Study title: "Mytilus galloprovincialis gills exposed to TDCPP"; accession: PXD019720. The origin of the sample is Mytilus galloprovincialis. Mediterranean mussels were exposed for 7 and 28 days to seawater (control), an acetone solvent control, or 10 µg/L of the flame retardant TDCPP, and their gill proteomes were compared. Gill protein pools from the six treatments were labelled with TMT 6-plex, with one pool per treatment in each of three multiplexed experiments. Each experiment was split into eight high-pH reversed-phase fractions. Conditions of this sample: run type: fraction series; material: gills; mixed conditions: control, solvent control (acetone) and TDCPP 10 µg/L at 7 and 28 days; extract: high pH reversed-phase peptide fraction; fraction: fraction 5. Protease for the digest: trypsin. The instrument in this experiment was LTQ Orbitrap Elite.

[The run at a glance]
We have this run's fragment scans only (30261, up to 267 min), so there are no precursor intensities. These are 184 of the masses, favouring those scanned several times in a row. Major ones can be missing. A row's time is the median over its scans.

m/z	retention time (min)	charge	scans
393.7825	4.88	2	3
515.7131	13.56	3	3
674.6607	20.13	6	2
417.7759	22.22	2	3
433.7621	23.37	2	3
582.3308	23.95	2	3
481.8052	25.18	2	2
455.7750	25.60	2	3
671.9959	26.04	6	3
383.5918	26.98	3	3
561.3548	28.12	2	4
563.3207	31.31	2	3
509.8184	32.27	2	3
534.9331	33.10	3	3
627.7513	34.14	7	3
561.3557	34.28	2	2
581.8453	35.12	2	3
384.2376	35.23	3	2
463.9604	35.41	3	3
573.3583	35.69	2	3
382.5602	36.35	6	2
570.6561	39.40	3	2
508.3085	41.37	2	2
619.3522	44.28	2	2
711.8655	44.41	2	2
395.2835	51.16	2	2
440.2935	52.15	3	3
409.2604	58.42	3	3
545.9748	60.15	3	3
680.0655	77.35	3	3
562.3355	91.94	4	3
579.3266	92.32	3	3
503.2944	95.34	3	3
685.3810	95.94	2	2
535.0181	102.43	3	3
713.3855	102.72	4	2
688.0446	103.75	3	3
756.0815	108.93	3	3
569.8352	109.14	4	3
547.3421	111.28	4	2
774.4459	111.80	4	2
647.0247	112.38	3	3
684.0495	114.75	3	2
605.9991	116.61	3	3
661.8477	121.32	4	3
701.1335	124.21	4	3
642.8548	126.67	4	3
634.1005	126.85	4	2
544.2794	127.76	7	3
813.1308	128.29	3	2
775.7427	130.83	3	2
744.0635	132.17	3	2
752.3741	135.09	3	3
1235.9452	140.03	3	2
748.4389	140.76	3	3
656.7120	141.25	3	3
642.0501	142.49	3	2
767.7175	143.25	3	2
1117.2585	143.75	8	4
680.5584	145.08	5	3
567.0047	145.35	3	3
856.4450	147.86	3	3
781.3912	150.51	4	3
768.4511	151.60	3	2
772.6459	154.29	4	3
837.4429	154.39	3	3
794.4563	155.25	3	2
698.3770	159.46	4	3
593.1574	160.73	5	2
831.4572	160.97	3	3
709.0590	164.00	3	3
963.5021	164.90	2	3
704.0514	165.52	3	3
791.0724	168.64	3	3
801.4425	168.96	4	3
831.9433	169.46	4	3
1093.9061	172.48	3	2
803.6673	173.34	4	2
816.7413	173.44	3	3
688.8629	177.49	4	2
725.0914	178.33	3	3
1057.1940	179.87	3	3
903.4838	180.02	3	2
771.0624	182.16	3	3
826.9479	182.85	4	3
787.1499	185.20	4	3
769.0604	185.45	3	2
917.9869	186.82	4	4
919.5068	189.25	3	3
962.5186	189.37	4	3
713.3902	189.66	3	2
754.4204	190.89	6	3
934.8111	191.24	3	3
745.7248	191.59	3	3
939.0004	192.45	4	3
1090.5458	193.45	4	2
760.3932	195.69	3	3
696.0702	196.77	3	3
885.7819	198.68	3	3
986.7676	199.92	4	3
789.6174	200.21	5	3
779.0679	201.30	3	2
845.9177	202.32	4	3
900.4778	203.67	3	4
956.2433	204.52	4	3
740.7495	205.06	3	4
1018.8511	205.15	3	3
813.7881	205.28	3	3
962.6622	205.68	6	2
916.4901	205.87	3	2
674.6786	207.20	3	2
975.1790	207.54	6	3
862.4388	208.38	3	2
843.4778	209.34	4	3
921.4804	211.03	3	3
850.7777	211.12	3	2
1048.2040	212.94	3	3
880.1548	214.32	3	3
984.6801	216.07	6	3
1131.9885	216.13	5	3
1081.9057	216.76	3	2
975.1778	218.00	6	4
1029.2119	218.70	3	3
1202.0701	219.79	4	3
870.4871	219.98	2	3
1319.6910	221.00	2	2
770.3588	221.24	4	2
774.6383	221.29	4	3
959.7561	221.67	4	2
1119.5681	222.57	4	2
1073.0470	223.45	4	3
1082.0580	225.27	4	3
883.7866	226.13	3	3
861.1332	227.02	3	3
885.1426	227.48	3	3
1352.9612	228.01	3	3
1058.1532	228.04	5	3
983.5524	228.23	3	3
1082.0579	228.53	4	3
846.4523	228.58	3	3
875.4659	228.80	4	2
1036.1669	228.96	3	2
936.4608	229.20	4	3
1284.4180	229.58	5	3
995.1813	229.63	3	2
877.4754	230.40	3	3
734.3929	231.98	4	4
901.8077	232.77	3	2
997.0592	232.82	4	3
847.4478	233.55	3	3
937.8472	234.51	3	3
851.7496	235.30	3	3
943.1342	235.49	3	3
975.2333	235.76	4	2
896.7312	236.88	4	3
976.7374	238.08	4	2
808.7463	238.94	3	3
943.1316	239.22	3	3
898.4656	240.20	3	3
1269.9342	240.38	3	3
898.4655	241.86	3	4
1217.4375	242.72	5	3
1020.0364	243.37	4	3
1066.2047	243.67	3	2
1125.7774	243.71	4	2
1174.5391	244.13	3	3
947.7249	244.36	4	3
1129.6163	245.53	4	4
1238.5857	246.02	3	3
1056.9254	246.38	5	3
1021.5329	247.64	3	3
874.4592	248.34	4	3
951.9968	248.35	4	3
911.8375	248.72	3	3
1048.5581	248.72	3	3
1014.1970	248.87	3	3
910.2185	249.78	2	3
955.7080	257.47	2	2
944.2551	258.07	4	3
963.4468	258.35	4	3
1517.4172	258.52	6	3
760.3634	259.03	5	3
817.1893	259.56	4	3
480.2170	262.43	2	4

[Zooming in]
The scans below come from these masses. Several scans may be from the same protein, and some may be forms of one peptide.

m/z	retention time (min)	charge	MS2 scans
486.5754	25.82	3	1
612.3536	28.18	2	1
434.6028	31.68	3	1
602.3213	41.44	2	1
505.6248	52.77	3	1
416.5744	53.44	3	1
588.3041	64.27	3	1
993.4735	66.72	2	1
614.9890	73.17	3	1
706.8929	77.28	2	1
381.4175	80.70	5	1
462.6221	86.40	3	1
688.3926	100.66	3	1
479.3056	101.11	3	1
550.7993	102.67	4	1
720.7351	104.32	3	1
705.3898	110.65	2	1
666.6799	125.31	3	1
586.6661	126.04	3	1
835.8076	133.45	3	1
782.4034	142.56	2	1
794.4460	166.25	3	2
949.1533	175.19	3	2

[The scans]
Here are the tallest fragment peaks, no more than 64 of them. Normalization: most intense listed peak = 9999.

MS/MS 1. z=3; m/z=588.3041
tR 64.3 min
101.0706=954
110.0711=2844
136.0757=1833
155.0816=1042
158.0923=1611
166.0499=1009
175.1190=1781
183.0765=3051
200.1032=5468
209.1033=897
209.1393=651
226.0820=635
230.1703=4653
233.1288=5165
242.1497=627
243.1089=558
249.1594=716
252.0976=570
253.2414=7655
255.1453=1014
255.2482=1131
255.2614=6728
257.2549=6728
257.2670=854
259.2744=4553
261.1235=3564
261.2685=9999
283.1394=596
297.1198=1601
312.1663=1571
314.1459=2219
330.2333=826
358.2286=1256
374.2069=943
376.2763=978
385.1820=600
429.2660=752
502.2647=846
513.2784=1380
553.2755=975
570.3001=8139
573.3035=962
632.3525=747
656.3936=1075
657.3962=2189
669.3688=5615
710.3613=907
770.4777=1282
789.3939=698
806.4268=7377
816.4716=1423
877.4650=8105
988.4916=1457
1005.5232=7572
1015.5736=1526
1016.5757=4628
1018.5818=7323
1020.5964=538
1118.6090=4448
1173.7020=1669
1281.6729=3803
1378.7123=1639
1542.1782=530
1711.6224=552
Likeliest peptide: AQNAPYLQAHVGPSGPR
Reliability: almost certain, 99%
Fragment assignments: 175.1190 y1; 513.2784 y5; 570.3001 y6; 669.3688 y7; 806.4268 y8; 877.4650 y9; 1005.5232 y10; 1118.6090 y11; 1281.6729 y12; 1378.7123 y13; 200.1032 b2; 314.1459 b3; 385.1820 b4; 158.0923 y1-NH3; 255.1453 y2-NH3; 312.1663 y3-NH3; 553.2755 y6-NH3; 789.3939 y8-NH3; 988.4916 y10-NH3; 183.0765 b2-NH3; 297.1198 b3-NH3; 155.0816 int. GP; 209.1033 int. AH; 233.1288 int. PY-CO; 242.1497 int. LQ; 243.1089 int. QN; 261.1235 int. PY; 283.1394 int. NAP; 374.2069 int. PYL; 502.2647 int. PYLQ; 573.3035 int. PYLQA; 710.3613 int. PYLQAH; 101.0706 imm(Q); 110.0711 imm(H); 136.0757 imm(Y)

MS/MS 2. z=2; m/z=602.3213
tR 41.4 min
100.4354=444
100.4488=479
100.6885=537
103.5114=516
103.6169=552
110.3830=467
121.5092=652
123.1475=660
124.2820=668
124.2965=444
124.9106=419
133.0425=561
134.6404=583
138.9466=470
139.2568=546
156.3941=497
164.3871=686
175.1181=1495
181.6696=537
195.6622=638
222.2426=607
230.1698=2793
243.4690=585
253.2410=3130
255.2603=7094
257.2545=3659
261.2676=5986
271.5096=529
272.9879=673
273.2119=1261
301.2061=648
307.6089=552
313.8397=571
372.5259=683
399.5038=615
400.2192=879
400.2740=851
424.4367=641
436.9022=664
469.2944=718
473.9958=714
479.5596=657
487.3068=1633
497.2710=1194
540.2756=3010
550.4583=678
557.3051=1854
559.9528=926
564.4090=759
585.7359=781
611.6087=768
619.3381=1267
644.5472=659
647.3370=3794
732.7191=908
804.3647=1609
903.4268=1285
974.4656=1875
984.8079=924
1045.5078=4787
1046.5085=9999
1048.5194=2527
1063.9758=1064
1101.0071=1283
Likeliest peptide: [+229.1629]-AVSC[+57.0215]PPTSR
Reliability: almost certain, 98%
Fragment assignments: 175.1181 y1; 557.3051 y5; 804.3647 y7; 903.4268 y8; 301.2061 b1; 400.2740 b2; 487.3068 b3; 647.3370 b4; 540.2756 y5-NH3; 469.2944 b3-H2O; 273.2119 a1; 619.3381 a4; 133.0425 imm(C(cam)); 230.1698 tag ion

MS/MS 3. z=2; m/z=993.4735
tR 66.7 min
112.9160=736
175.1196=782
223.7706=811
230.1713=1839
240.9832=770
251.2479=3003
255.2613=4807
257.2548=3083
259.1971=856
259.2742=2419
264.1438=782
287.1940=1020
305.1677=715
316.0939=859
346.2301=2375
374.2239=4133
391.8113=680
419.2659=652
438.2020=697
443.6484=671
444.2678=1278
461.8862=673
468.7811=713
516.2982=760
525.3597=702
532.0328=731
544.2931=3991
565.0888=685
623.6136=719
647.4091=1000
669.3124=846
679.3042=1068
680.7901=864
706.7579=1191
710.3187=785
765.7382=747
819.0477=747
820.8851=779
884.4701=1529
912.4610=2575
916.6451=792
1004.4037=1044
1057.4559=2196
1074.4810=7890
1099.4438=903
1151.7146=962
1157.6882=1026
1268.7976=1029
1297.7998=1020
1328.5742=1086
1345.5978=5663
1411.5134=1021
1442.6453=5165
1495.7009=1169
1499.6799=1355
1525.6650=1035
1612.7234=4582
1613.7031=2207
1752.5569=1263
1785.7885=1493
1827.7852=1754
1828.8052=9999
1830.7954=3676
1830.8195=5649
Likeliest peptide: [+229.1629]-GSP[+15.9949]GPP[+15.9949]GTP[+15.9949]GPQGMQGMR
Reliability: more likely than not, 70%
Fragment assignments: 175.1196 y1; 679.3042 y6; 1074.4810 y10; 1345.5978 y13; 1442.6453 y14; 1499.6799 y15; 1612.7234 y16; 287.1940 b1; 374.2239 b2; 544.2931 b4; 912.4610 b8; 1495.7009 b14; 1057.4559 y10-NH3; 1328.5742 y13-NH3; 259.1971 a1; 346.2301 a2; 516.2982 a4; 884.4701 a8; 438.2020 int. P[+15.9949]GPP[+15.9949]G; 230.1713 tag ion

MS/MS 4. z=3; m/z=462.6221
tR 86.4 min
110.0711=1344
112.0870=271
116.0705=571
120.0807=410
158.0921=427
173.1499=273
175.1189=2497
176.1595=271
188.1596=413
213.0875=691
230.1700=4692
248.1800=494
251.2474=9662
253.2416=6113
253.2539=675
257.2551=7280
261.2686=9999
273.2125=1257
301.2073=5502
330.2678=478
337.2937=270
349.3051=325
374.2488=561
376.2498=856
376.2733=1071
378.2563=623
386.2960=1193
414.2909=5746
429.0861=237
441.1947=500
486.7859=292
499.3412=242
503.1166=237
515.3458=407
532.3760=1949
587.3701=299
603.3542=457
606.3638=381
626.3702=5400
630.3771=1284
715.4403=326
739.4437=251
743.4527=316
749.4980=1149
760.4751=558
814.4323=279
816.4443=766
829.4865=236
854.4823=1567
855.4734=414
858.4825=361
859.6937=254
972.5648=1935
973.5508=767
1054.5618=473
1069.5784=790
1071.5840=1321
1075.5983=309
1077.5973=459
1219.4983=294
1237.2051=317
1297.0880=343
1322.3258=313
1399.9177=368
Likeliest peptide: [+229.1629]-AIPDIDK[+229.1629]R
Reliability: almost certain, 99%
Fragment assignments: 175.1189 y1; 532.3760 y2; 972.5648 y6; 486.7859 y6++; 301.2073 b1; 414.2909 b2; 626.3702 b4; 854.4823 b6; 158.0921 y1-NH3; 515.3458 y2-NH3; 630.3771 y3-NH3; 743.4527 y4-NH3; 858.4825 y5-NH3; 273.2125 a1; 386.2960 a2; 441.1947 int. PDID; 112.0870 imm(R-NH3); 230.1700 tag ion

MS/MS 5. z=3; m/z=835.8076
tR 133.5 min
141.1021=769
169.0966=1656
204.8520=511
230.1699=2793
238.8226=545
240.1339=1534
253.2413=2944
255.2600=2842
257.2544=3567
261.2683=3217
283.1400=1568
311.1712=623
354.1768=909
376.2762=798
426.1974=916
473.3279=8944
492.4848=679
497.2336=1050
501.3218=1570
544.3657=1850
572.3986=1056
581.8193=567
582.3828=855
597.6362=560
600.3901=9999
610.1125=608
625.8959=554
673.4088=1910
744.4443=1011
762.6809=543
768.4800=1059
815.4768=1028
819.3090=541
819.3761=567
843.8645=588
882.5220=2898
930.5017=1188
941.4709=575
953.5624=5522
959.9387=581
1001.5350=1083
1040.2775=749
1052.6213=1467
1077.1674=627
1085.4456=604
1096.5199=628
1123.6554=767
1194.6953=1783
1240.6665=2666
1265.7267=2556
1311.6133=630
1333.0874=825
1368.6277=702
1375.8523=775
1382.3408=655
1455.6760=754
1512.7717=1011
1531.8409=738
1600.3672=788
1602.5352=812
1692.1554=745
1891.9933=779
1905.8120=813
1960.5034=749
Likeliest peptide: [+229.1629]-LASVPAGGAVAAAPAAADAAEAPK[+229.1629]
Reliability: almost certain, 99%
Fragment assignments: 376.2762 y1; 473.3279 y2; 544.3657 y3; 673.4088 y4; 744.4443 y5; 815.4768 y6; 930.5017 y7; 1001.5350 y8; 1240.6665 y11; 501.3218 b3; 600.3901 b4; 768.4800 b6; 882.5220 b8; 953.5624 b9; 1052.6213 b10; 1123.6554 b11; 1194.6953 b12; 1265.7267 b13; 582.3828 b4-H2O; 572.3986 a4; 141.1021 int. PA-CO; 169.0966 int. PA; 240.1339 int. AAP; 283.1400 int. PAGG; 311.1712 int. AAAP; 354.1768 int. PAGGA; 426.1974 int. PAAAD; 497.2336 int. PAAADA; 230.1699 tag ion

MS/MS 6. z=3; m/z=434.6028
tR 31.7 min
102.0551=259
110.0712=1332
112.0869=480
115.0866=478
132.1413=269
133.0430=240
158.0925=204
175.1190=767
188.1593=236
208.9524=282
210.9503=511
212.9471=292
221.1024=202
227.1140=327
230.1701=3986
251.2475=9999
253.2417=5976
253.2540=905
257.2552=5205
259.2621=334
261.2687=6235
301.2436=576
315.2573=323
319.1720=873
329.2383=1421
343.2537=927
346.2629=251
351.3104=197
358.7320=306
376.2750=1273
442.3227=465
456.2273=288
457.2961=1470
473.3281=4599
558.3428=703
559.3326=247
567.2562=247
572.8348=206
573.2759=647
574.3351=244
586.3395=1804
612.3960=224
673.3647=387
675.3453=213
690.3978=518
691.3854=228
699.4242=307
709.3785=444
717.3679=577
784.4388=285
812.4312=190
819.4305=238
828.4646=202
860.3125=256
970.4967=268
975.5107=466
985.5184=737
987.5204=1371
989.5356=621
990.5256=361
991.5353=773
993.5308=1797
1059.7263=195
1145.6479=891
Likeliest peptide: [+229.1629]-VQESRPK[+229.1629]
Reliability: almost certain, 99%
Fragment assignments: 376.2750 y1; 473.3281 y2; 358.7320 y4++; 329.2383 b1; 457.2961 b2; 586.3395 b3; 673.3647 b4; 612.3960 y3-NH3; 301.2436 a1; 558.3428 a3; 102.0551 imm(E); 112.0869 imm(R-NH3); 230.1701 tag ion

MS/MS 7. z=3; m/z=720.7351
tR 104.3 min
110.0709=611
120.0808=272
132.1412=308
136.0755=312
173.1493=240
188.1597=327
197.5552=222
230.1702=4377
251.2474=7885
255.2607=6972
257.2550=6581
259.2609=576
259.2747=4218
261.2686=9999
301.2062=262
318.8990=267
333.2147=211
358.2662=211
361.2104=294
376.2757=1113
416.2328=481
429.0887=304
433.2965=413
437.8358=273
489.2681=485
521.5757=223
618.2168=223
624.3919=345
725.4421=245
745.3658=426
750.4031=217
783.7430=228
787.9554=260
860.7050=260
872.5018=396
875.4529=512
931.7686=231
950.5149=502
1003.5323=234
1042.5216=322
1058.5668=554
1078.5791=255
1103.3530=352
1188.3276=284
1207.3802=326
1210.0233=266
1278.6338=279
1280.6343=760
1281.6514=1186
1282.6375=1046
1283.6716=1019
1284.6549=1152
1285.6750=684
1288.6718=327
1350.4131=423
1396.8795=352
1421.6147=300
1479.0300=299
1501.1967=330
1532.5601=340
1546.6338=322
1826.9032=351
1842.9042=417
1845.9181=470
Likeliest peptide: [+229.1629]-ADSNQK[+229.1629]GEFTFTK[+229.1629]
Reliability: highly likely, 90%
Fragment assignments: 376.2757 y1; 624.3919 y3; 725.4421 y4; 872.5018 y5; 1058.5668 y7; 301.2062 b1; 416.2328 b2; 745.3658 b5; 1288.6718 b8; 358.2662 y1-H2O; 120.0808 imm(F); 230.1702 tag ion

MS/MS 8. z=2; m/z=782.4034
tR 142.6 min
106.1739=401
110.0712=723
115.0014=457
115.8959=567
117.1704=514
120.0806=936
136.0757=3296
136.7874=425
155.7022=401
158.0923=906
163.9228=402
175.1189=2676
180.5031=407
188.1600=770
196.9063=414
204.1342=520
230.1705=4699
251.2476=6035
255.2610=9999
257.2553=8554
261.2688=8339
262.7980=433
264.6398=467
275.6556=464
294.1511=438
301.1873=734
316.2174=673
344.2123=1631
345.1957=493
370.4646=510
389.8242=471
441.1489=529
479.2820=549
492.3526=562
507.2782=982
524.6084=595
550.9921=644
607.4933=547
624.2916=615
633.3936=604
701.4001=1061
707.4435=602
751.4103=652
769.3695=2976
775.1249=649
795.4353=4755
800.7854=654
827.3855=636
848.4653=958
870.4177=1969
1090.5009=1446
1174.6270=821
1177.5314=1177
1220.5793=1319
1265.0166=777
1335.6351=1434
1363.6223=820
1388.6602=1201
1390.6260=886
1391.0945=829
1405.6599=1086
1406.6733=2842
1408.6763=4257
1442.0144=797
Likeliest peptide: [+229.1629]-NYFDTYGSLVR
Reliability: almost certain, 99%
Fragment assignments: 175.1189 y1; 795.4353 y7; 1220.5793 y10; 344.2123 b1; 507.2782 b2; 769.3695 b4; 870.4177 b5; 1090.5009 b7; 1177.5314 b8; 158.0923 y1-NH3; 316.2174 a1; 479.2820 a2; 120.0806 imm(F); 136.0757 imm(Y); 230.1705 tag ion

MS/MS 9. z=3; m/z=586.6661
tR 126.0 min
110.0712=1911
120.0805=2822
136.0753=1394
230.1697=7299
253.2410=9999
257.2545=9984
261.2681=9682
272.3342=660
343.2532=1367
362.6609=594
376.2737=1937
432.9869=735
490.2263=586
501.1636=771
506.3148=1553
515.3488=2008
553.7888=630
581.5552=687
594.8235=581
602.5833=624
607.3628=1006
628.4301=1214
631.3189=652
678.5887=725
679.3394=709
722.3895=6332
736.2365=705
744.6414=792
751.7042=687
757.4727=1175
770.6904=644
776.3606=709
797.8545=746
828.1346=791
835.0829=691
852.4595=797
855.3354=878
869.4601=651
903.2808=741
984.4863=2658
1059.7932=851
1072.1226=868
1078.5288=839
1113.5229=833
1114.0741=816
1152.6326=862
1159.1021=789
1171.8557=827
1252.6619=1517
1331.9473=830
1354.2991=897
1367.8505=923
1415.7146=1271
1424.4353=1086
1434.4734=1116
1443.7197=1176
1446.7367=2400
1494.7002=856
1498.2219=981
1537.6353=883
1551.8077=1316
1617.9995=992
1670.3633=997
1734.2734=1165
Likeliest peptide: [+229.1629]-IYTDFDEIRK[+229.1629]
Reliability: almost certain, 99%
Fragment assignments: 376.2737 y1; 1252.6619 y8; 343.2532 b1; 506.3148 b2; 607.3628 b3; 722.3895 b4; 869.4601 b5; 984.4863 b6; 1113.5229 b7; 515.3488 y2-NH3; 628.4301 y3-NH3; 757.4727 y4-NH3; 120.0805 imm(F); 136.0753 imm(Y); 230.1697 tag ion

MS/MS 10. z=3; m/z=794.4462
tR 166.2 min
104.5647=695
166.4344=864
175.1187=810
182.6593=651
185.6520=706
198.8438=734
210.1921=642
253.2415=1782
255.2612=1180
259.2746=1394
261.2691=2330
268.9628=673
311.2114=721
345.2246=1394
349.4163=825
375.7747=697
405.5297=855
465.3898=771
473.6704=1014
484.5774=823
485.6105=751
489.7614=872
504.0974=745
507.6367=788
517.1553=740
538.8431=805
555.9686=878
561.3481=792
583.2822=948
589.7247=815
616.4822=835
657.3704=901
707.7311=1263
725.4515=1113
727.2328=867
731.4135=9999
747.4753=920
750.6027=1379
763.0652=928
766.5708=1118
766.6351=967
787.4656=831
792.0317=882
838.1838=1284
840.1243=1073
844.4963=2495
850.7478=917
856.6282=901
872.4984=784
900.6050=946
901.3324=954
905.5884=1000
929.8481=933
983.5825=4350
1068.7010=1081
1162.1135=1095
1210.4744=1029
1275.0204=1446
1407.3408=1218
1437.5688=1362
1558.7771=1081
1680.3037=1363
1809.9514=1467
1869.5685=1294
Likeliest peptide: [+229.1629]-TATIDIPQQSNPVITIDGIR
Reliability: highly likely, 90%
Fragment assignments: 175.1187 y1; 345.2246 y3; 787.4656 y7; 983.5825 y9; 731.4135 b5; 844.4963 b6

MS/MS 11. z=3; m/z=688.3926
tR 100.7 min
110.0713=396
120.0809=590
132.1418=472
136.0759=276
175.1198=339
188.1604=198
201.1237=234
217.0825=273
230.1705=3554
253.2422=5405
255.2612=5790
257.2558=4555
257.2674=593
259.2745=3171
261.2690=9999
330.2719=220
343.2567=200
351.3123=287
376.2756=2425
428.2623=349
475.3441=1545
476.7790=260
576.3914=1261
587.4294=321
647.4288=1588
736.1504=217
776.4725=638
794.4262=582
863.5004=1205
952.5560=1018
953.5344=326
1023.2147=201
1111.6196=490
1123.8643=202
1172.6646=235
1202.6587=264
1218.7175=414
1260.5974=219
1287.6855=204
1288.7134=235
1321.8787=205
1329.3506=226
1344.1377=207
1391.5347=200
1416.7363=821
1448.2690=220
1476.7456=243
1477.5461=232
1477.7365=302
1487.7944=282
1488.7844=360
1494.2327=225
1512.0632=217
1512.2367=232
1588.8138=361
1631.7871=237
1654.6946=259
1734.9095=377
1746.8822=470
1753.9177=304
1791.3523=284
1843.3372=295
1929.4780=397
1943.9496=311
Likeliest peptide: [+229.1629]-K[+229.1629]YSDTFSEATVK[+229.1629]
Reliability: almost certain, 99%
Fragment assignments: 376.2756 y1; 475.3441 y2; 576.3914 y3; 647.4288 y4; 776.4725 y5; 863.5004 y6; 1111.6196 y8; 1476.7456 y11; 587.4294 b1; 952.5560 b4; 476.7790 b4++; 1287.6855 b7; 1416.7363 b8; 1487.7944 b9; 1588.8138 b10; 120.0809 imm(F); 136.0759 imm(Y); 230.1705 tag ion; 1477.7365 y11 13C

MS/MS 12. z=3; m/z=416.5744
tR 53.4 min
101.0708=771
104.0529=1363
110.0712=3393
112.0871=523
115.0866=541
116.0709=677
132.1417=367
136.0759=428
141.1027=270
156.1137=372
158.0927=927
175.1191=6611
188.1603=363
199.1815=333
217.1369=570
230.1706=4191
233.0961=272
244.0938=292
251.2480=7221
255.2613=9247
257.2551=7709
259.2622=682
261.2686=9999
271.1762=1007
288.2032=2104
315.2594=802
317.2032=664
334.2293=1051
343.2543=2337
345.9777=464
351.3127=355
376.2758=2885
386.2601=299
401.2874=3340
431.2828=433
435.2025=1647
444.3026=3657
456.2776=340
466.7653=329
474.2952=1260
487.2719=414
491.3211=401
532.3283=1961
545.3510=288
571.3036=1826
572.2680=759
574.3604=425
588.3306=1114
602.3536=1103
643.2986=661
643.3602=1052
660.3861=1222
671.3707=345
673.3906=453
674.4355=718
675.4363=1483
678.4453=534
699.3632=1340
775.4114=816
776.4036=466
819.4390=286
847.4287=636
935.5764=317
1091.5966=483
Likeliest peptide: [+229.1629]-SRDQMLLR
Reliability: almost certain, 99%
Fragment assignments: 175.1191 y1; 288.2032 y2; 401.2874 y3; 532.3283 y4; 660.3861 y5; 775.4114 y6; 317.2032 b1; 588.3306 b3; 847.4287 b5; 158.0927 y1-NH3; 271.1762 y2-NH3; 643.3602 y5-NH3; 456.2776 b2-NH3; 571.3036 b3-NH3; 699.3632 b4-NH3; 819.4390 a5; 101.0708 imm(Q); 104.0529 imm(M); 112.0871 imm(R-NH3); 230.1706 tag ion
Apparently also in the isolation window: [+229.1629]-IMQAHMER, 3+, precursor 415.55. Ions: 435.2025 y3; 474.2952 b2; 602.3536 b3; 643.2986 y5; 673.3906 b4

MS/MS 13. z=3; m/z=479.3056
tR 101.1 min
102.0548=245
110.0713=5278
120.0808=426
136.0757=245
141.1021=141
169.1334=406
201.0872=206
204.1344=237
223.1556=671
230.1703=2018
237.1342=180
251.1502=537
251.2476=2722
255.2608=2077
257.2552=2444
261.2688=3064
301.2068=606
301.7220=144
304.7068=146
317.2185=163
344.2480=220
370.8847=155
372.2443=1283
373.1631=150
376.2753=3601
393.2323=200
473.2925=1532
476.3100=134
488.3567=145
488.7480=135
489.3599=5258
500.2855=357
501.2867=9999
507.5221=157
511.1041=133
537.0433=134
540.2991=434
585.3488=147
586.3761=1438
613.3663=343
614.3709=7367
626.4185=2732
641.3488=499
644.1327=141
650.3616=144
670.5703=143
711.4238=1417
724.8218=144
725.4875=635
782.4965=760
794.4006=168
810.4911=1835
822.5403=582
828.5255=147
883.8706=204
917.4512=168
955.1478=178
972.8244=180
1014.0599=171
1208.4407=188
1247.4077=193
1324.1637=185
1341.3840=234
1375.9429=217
Likeliest peptide: [+229.1629]-AAEIPVHLK[+229.1629]
Reliability: almost certain, 99%
Fragment assignments: 376.2753 y1; 489.3599 y2; 626.4185 y3; 725.4875 y4; 822.5403 y5; 301.2068 b1; 372.2443 b2; 501.2867 b3; 614.3709 b4; 711.4238 b5; 810.4911 b6; 344.2480 a2; 473.2925 a3; 586.3761 a4; 782.4965 a6; 201.0872 int. AE; 223.1556 int. HL-CO; 237.1342 int. VH; 251.1502 int. HL; 102.0548 imm(E); 110.0713 imm(H); 230.1703 tag ion

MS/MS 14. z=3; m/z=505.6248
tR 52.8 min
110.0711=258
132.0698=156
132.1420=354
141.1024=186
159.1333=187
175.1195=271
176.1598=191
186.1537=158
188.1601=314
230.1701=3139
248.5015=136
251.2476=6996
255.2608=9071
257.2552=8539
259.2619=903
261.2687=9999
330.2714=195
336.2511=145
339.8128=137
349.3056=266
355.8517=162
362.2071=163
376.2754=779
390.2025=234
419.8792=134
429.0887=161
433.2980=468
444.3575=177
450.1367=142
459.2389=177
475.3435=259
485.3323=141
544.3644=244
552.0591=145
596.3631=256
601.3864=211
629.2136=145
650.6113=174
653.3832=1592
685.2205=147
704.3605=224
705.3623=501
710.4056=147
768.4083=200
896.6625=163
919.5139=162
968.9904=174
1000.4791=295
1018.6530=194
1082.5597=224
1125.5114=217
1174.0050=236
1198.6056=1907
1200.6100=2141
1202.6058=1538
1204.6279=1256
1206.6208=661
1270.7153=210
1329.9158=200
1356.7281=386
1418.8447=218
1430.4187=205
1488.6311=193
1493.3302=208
Likeliest peptide: [+229.1629]-C[+57.0215]K[+229.1629]DGYGK[+229.1629]
Reliability: highly likely, 90%
Fragment assignments: 376.2754 y1; 433.2980 y2; 596.3631 y3; 653.3832 y4; 768.4083 y5; 390.2025 b1; 919.5139 b4; 1082.5597 b5; 362.2071 a1; 230.1701 tag ion

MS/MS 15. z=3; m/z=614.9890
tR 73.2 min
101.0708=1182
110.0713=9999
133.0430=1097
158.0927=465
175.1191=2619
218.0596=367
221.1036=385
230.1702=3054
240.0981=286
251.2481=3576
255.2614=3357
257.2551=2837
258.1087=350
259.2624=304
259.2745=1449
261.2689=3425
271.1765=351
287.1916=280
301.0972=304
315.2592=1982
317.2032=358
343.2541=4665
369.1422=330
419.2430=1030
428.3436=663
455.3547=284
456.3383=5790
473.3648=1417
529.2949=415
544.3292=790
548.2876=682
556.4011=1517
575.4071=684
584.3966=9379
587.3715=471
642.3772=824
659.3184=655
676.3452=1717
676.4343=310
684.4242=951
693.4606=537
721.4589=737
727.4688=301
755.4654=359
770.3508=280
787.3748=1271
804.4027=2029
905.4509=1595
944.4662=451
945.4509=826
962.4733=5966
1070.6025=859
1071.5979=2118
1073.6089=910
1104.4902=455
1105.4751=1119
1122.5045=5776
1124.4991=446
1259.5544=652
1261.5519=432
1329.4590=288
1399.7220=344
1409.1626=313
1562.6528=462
Likeliest peptide: [+229.1629]-IIQHC[+57.0215]GTQQEMLR
Reliability: almost certain, 99%
Fragment assignments: 175.1191 y1; 419.2430 y3; 548.2876 y4; 676.3452 y5; 804.4027 y6; 905.4509 y7; 962.4733 y8; 1122.5045 y9; 1259.5544 y10; 343.2541 b1; 456.3383 b2; 584.3966 b3; 721.4589 b4; 158.0927 y1-NH3; 271.1765 y2-NH3; 659.3184 y5-NH3; 787.3748 y6-NH3; 944.4662 y8-H2O; 945.4509 y8-NH3; 1104.4902 y9-H2O; 1105.4751 y9-NH3; 315.2592 a1; 428.3436 a2; 556.4011 a3; 693.4606 a4; 218.0596 int. C[+57.0215]G; 240.0981 int. QE-H2O; 258.1087 int. QE; 101.0708 imm(Q); 110.0713 imm(H); 133.0430 imm(C(cam)); 230.1702 tag ion

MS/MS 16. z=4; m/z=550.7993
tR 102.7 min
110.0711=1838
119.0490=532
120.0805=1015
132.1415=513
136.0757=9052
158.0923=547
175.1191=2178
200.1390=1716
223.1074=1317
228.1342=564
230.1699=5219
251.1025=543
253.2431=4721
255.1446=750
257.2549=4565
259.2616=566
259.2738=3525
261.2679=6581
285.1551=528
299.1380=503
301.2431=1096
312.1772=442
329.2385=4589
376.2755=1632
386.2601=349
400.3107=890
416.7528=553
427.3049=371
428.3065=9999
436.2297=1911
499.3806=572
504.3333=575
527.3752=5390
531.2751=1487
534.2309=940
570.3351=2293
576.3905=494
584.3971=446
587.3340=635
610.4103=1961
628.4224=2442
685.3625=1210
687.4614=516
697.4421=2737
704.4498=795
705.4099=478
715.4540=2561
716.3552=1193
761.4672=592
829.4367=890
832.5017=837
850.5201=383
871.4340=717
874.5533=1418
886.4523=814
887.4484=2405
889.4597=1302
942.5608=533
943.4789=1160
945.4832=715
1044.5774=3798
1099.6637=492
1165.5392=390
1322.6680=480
Likeliest peptide: [+229.1629]-VVVTSYYDPDK[+229.1629]YHR
Reliability: almost certain, 99%
Fragment assignments: 175.1191 y1; 312.1772 y2; 832.5017 y4; 416.7528 y4++; 1044.5774 y6; 1322.6680 y8; 329.2385 b1; 428.3065 b2; 527.3752 b3; 628.4224 b4; 715.4540 b5; 158.0923 y1-NH3; 610.4103 b4-H2O; 697.4421 b5-H2O; 301.2431 a1; 400.3107 a2; 499.3806 a3; 687.4614 a5; 223.1074 int. SY-CO; 251.1025 int. SY; 110.0711 imm(H); 136.0757 imm(Y); 230.1699 tag ion

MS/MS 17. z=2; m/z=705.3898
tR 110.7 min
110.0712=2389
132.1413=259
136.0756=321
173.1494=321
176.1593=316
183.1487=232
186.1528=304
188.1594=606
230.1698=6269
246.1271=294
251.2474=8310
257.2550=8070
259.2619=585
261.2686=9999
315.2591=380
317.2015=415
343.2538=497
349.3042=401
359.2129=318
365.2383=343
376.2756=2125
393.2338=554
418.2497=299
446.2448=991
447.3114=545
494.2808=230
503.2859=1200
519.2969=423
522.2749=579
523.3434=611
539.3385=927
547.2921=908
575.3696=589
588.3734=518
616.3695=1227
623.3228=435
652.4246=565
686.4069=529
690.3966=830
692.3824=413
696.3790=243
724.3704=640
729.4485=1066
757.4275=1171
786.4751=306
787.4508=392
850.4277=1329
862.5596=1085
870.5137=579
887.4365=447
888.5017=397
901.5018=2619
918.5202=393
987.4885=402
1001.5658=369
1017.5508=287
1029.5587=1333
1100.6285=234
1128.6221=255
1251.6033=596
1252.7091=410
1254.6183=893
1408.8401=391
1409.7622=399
Likeliest peptide: [+229.1629]-YETTYFK[+229.1629]
Reliability: highly likely, 90%
Fragment assignments: 376.2756 y1; 523.3434 y2; 686.4069 y3; 787.4508 y4; 888.5017 y5; 1017.5508 y6; 393.2338 b1; 522.2749 b2; 623.3228 b3; 724.3704 b4; 887.4365 b5; 365.2383 a1; 494.2808 a2; 696.3790 prec-H2O++; 1409.7622 prec; 136.0756 imm(Y); 230.1698 tag ion
Apparently also in the isolation window: [+229.1629]-IC[+57.0215]ILGDQVHC[+57.0215]DQAK[+229.1629], 3+, precursor 705.71. Ions: 447.3114 y2; 503.2859 b2; 575.3696 y3; 616.3695 b3; 690.3966 y4; 729.4485 b4; 786.4751 b5; 850.4277 y5; 901.5018 b6; 987.4885 y6; 1029.5587 b7; 1128.6221 b8

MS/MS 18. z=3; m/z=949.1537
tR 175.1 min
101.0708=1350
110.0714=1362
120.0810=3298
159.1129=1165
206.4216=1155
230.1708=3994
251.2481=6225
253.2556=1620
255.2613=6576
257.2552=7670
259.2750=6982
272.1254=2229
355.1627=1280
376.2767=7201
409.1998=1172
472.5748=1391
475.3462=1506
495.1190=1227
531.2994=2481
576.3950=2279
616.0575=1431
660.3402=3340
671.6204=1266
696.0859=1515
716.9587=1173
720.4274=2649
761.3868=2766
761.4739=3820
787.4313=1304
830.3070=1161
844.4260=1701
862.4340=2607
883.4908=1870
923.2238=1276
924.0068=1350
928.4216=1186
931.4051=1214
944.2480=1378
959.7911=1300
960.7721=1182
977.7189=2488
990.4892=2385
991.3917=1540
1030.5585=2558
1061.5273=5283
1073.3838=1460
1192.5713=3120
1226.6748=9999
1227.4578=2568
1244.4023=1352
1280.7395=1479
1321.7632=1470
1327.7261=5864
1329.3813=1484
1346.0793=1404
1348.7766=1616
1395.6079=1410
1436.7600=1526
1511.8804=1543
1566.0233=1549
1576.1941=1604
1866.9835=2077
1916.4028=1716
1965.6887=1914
Likeliest peptide: [+229.1629]-SVDETTQAMAFDGINFQGQSLK[+229.1629]
Reliability: highly likely, 90%
Fragment assignments: 376.2767 y1; 576.3950 y3; 761.4739 y5; 531.2994 b3; 660.3402 b4; 761.3868 b5; 862.4340 b6; 990.4892 b7; 1061.5273 b8; 1192.5713 b9; 844.4260 b6-H2O; 101.0708 imm(Q); 120.0810 imm(F); 230.1708 tag ion

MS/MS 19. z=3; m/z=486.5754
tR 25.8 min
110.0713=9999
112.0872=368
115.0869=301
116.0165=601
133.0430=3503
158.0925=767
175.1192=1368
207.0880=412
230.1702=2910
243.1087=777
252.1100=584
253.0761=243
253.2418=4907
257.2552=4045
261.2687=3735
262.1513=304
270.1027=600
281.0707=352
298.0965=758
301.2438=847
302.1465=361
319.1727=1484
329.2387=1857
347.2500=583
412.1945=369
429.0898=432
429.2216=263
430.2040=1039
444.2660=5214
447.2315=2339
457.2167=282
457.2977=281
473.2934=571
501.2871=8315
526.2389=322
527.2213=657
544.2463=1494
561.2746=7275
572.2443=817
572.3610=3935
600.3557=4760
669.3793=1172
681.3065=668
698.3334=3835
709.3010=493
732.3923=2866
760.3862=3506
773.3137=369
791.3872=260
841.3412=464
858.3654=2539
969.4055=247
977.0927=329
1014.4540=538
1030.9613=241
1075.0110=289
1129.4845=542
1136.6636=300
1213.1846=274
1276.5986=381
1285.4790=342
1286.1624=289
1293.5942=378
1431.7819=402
Likeliest peptide: [+229.1629]-VN[+0.9840]GVC[+57.0215]HNQGSR
Reliability: almost certain, 99%
Fragment assignments: 175.1192 y1; 262.1513 y2; 319.1727 y3; 447.2315 y4; 561.2746 y5; 698.3334 y6; 858.3654 y7; 1014.4540 y9; 1129.4845 y10; 329.2387 b1; 444.2660 b2; 501.2871 b3; 600.3557 b4; 760.3862 b5; 158.0925 y1-NH3; 302.1465 y3-NH3; 429.2216 y4-H2O; 430.2040 y4-NH3; 544.2463 y5-NH3; 681.3065 y6-NH3; 841.3412 y7-NH3; 301.2438 a1; 473.2934 a3; 572.3610 a4; 732.3923 a5; 243.1087 int. NQ; 252.1100 int. HN; 270.1027 int. C[+57.0215]H-CO; 298.0965 int. C[+57.0215]H; 110.0713 imm(H); 112.0872 imm(R-NH3); 133.0430 imm(C(cam)); 230.1702 tag ion

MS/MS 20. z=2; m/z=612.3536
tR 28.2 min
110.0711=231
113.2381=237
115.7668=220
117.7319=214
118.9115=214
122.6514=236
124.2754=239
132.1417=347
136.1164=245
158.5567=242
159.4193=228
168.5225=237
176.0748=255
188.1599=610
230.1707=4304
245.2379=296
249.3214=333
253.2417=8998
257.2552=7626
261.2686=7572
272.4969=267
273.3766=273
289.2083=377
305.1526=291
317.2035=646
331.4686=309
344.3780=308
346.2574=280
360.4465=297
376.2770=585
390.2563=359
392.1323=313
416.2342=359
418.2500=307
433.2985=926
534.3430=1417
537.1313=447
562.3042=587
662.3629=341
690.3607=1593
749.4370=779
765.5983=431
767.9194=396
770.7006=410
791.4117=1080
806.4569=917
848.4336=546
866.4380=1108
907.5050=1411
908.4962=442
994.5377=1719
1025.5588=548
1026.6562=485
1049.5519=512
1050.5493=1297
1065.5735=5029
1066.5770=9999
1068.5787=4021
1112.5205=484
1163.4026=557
Likeliest peptide: [+229.1629]-STGSQTGK[+229.1629]
Reliability: almost certain, 99%
Fragment assignments: 376.2770 y1; 433.2985 y2; 534.3430 y3; 749.4370 y5; 806.4569 y6; 907.5050 y7; 317.2035 b1; 418.2500 b2; 562.3042 b4; 690.3607 b5; 791.4117 b6; 848.4336 b7; 289.2083 a1; 390.2563 a2; 230.1707 tag ion

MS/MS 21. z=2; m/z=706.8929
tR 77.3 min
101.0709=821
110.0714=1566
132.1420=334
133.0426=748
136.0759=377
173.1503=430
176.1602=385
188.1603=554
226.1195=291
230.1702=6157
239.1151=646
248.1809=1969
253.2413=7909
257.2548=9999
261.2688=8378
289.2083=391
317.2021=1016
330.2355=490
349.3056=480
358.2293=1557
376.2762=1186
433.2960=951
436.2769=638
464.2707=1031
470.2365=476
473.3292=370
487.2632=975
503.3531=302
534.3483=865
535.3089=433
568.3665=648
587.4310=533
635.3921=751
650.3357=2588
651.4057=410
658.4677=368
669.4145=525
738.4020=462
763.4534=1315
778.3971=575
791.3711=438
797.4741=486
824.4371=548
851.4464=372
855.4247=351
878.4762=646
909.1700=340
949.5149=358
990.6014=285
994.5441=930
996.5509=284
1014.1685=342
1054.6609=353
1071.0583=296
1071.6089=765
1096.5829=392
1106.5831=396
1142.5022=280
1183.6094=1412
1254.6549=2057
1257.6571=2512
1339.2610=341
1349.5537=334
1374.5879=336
Likeliest peptide: [+229.1629]-SFADQTTGK[+229.1629]
Reliability: almost certain, 99%
Fragment assignments: 376.2762 y1; 433.2960 y2; 534.3483 y3; 635.3921 y4; 763.4534 y5; 878.4762 y6; 949.5149 y7; 1096.5829 y8; 317.2021 b1; 464.2707 b2; 535.3089 b3; 650.3357 b4; 778.3971 b5; 289.2083 a1; 436.2769 a2; 101.0709 imm(Q); 230.1702 tag ion
Apparently also in the isolation window: [+229.1629]-QPITQPTQGITHVPQSR, 3+, precursor 706.39. Ions: 487.2632 y4; 568.3665 b3; 669.4145 b4; 797.4741 b5; 824.4371 y7; 994.5441 y9

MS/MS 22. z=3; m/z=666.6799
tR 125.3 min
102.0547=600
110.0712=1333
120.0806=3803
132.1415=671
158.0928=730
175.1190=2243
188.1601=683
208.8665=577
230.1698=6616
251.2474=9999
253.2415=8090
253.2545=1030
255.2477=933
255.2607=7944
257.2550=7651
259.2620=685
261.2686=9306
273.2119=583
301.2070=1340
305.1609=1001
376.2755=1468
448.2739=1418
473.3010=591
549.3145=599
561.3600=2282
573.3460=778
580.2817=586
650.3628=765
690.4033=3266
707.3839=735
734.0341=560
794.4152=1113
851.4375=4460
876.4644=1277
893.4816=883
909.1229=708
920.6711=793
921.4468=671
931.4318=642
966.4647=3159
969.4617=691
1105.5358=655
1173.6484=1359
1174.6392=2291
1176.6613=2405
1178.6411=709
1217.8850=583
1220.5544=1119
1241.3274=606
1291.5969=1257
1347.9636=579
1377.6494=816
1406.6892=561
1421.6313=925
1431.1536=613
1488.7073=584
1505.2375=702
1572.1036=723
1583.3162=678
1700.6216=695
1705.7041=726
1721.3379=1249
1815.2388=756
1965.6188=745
Likeliest peptide: [+229.1629]-AFLEADRDGSGTLNFR
Reliability: almost certain, 99%
Fragment assignments: 175.1190 y1; 549.3145 y4; 650.3628 y5; 707.3839 y6; 794.4152 y7; 851.4375 y8; 966.4647 y9; 301.2070 b1; 448.2739 b2; 561.3600 b3; 690.4033 b4; 876.4644 b6; 158.0928 y1-NH3; 305.1609 y2-NH3; 1105.5358 y10-NH3; 1291.5969 y12-NH3; 273.2119 a1; 102.0547 imm(E); 120.0806 imm(F); 230.1698 tag ion

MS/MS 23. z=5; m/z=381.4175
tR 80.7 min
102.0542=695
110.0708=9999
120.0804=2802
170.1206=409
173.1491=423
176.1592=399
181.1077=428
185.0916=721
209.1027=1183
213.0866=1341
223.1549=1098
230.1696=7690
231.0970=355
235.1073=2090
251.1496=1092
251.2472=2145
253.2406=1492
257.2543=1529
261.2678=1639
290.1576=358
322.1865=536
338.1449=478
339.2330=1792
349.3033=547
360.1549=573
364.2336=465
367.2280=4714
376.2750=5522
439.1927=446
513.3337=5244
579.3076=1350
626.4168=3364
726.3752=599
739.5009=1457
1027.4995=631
Likeliest peptide: [+229.1629]-HPDFTEAHLIHK[+229.1629]
Reliability: almost certain, 99%
Fragment assignments: 376.2750 y1; 513.3337 y2; 626.4168 y3; 739.5009 y4; 367.2280 b1; 579.3076 b3; 290.1576 b3++; 726.3752 b4; 1027.4995 b7; 339.2330 a1; 181.1077 int. AH-CO; 185.0916 int. PD-CO; 209.1027 int. AH; 213.0866 int. PD; 223.1549 int. HL-CO; 231.0970 int. TE; 251.1496 int. HL; 322.1865 int. AHL; 338.1449 int. EAH; 360.1549 int. PDF; 364.2336 int. HLI; 439.1927 int. TEAH; 102.0542 imm(E); 110.0708 imm(H); 120.0804 imm(F); 230.1696 tag ion

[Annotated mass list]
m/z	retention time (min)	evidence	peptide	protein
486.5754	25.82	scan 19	[+229.1629]-VN[+0.9840]GVC[+57.0215]HNQGSR	Uncharacterized protein (A0A8B6CB58)
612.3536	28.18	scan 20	[+229.1629]-STGSQTGK[+229.1629]	Chromo domain-containing protein (A0A8B6CJE0)
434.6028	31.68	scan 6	[+229.1629]-VQESRPK[+229.1629]	dynamin GTPase (A0A8B6E6Z9)
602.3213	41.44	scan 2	[+229.1629]-AVSC[+57.0215]PPTSR	Uncharacterized protein (A0A8B6CEW4)
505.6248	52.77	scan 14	[+229.1629]-C[+57.0215]K[+229.1629]DGYGK[+229.1629]	Uncharacterized protein (A0A8B6CB58)
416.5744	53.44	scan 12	[+229.1629]-SRDQMLLR	Uncharacterized protein (A0A8B6CEW4)
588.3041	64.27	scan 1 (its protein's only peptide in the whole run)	AQNAPYLQAHVGPSGPR	Collagen, type II, alpha (A0A8B6FD83) (rests on one peptide)
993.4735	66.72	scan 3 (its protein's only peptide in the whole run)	[+229.1629]-GSP[+15.9949]GPP[+15.9949]GTP[+15.9949]GPQGMQGMR (uncertain)	Collagen, type II, alpha (A0A8B6FD83), if the peptide is right (rests on one peptide)
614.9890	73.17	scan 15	[+229.1629]-IIQHC[+57.0215]GTQQEMLR	dynamin GTPase (A0A8B6E6Z9)
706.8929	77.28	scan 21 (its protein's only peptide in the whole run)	[+229.1629]-SFADQTTGK[+229.1629]	Uncharacterized protein (A0A8B6DYA7) (rests on one peptide)
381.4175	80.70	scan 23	[+229.1629]-HPDFTEAHLIHK[+229.1629]	dynamin GTPase (A0A8B6E6Z9)
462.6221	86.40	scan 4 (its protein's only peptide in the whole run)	[+229.1629]-AIPDIDK[+229.1629]R	CCR4-NOT transcription complex subunit 1 (A0A140D2R8) (rests on one peptide)
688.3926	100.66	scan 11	[+229.1629]-K[+229.1629]YSDTFSEATVK[+229.1629]	Switch-associated protein 70 (A0A8B6D610)
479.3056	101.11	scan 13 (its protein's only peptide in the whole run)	[+229.1629]-AAEIPVHLK[+229.1629]	Glutathione S-transferase (A0A8B6H6E0) (rests on one peptide)
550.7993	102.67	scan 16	[+229.1629]-VVVTSYYDPDK[+229.1629]YHR	Splicing factor U2AF subunit (A0A8B6BYF1)
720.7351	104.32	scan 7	[+229.1629]-ADSNQK[+229.1629]GEFTFTK[+229.1629]	Switch-associated protein 70 (A0A8B6D610)
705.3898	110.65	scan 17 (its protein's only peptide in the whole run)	[+229.1629]-YETTYFK[+229.1629]	acetate--CoA ligase (A0A8B6DFH9) (rests on one peptide)
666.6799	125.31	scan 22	[+229.1629]-AFLEADRDGSGTLNFR	Switch-associated protein 70 (A0A8B6D610)
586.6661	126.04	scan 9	[+229.1629]-IYTDFDEIRK[+229.1629]	dynamin GTPase (A0A8B6E6Z9)
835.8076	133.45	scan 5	[+229.1629]-LASVPAGGAVAAAPAAADAAEAPK[+229.1629]	Large ribosomal subunit protein P2 (B6ZCB1)
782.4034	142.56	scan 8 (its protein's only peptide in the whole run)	[+229.1629]-NYFDTYGSLVR	Uncharacterized protein (A0A8B6FXR2) (rests on one peptide)
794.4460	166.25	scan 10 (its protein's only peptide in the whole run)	[+229.1629]-TATIDIPQQSNPVITIDGIR	Uncharacterized protein (A0A8B6GPB5) (rests on one peptide)
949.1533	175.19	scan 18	[+229.1629]-SVDETTQAMAFDGINFQGQSLK[+229.1629]	Splicing factor U2AF subunit (A0A8B6BYF1)

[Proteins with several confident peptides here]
- Scans 2 and 12: 2 peptides of Uncharacterized protein (MGAL_10B029061, A0A8B6CEW4). These scans cover residues 116-123 and 163-171 of its 323 residues.
- Scans 6, 9, 15 and 23: 4 peptides of dynamin GTPase (MGAL_10B014411, A0A8B6E6Z9). These scans cover residues 102-111, 444-456, 498-509 and 532-538 of its 706 residues.
- Scans 7, 11 and 22: 3 peptides of Switch-associated protein 70 (MGAL_10B036835, A0A8B6D610). These scans cover residues 48-59, 243-255 and 480-495 of its 814 residues.
- Scans 14 and 19: 2 peptides of Uncharacterized protein (MGAL_10B001637, A0A8B6CB58). These scans cover residues 70-76 and 217-227 of its 299 residues.
- Scans 16 and 18: 2 peptides of Splicing factor U2AF subunit (MGAL_10B034393, A0A8B6BYF1). These scans cover residues 188-209 and 430-443 of its 446 residues.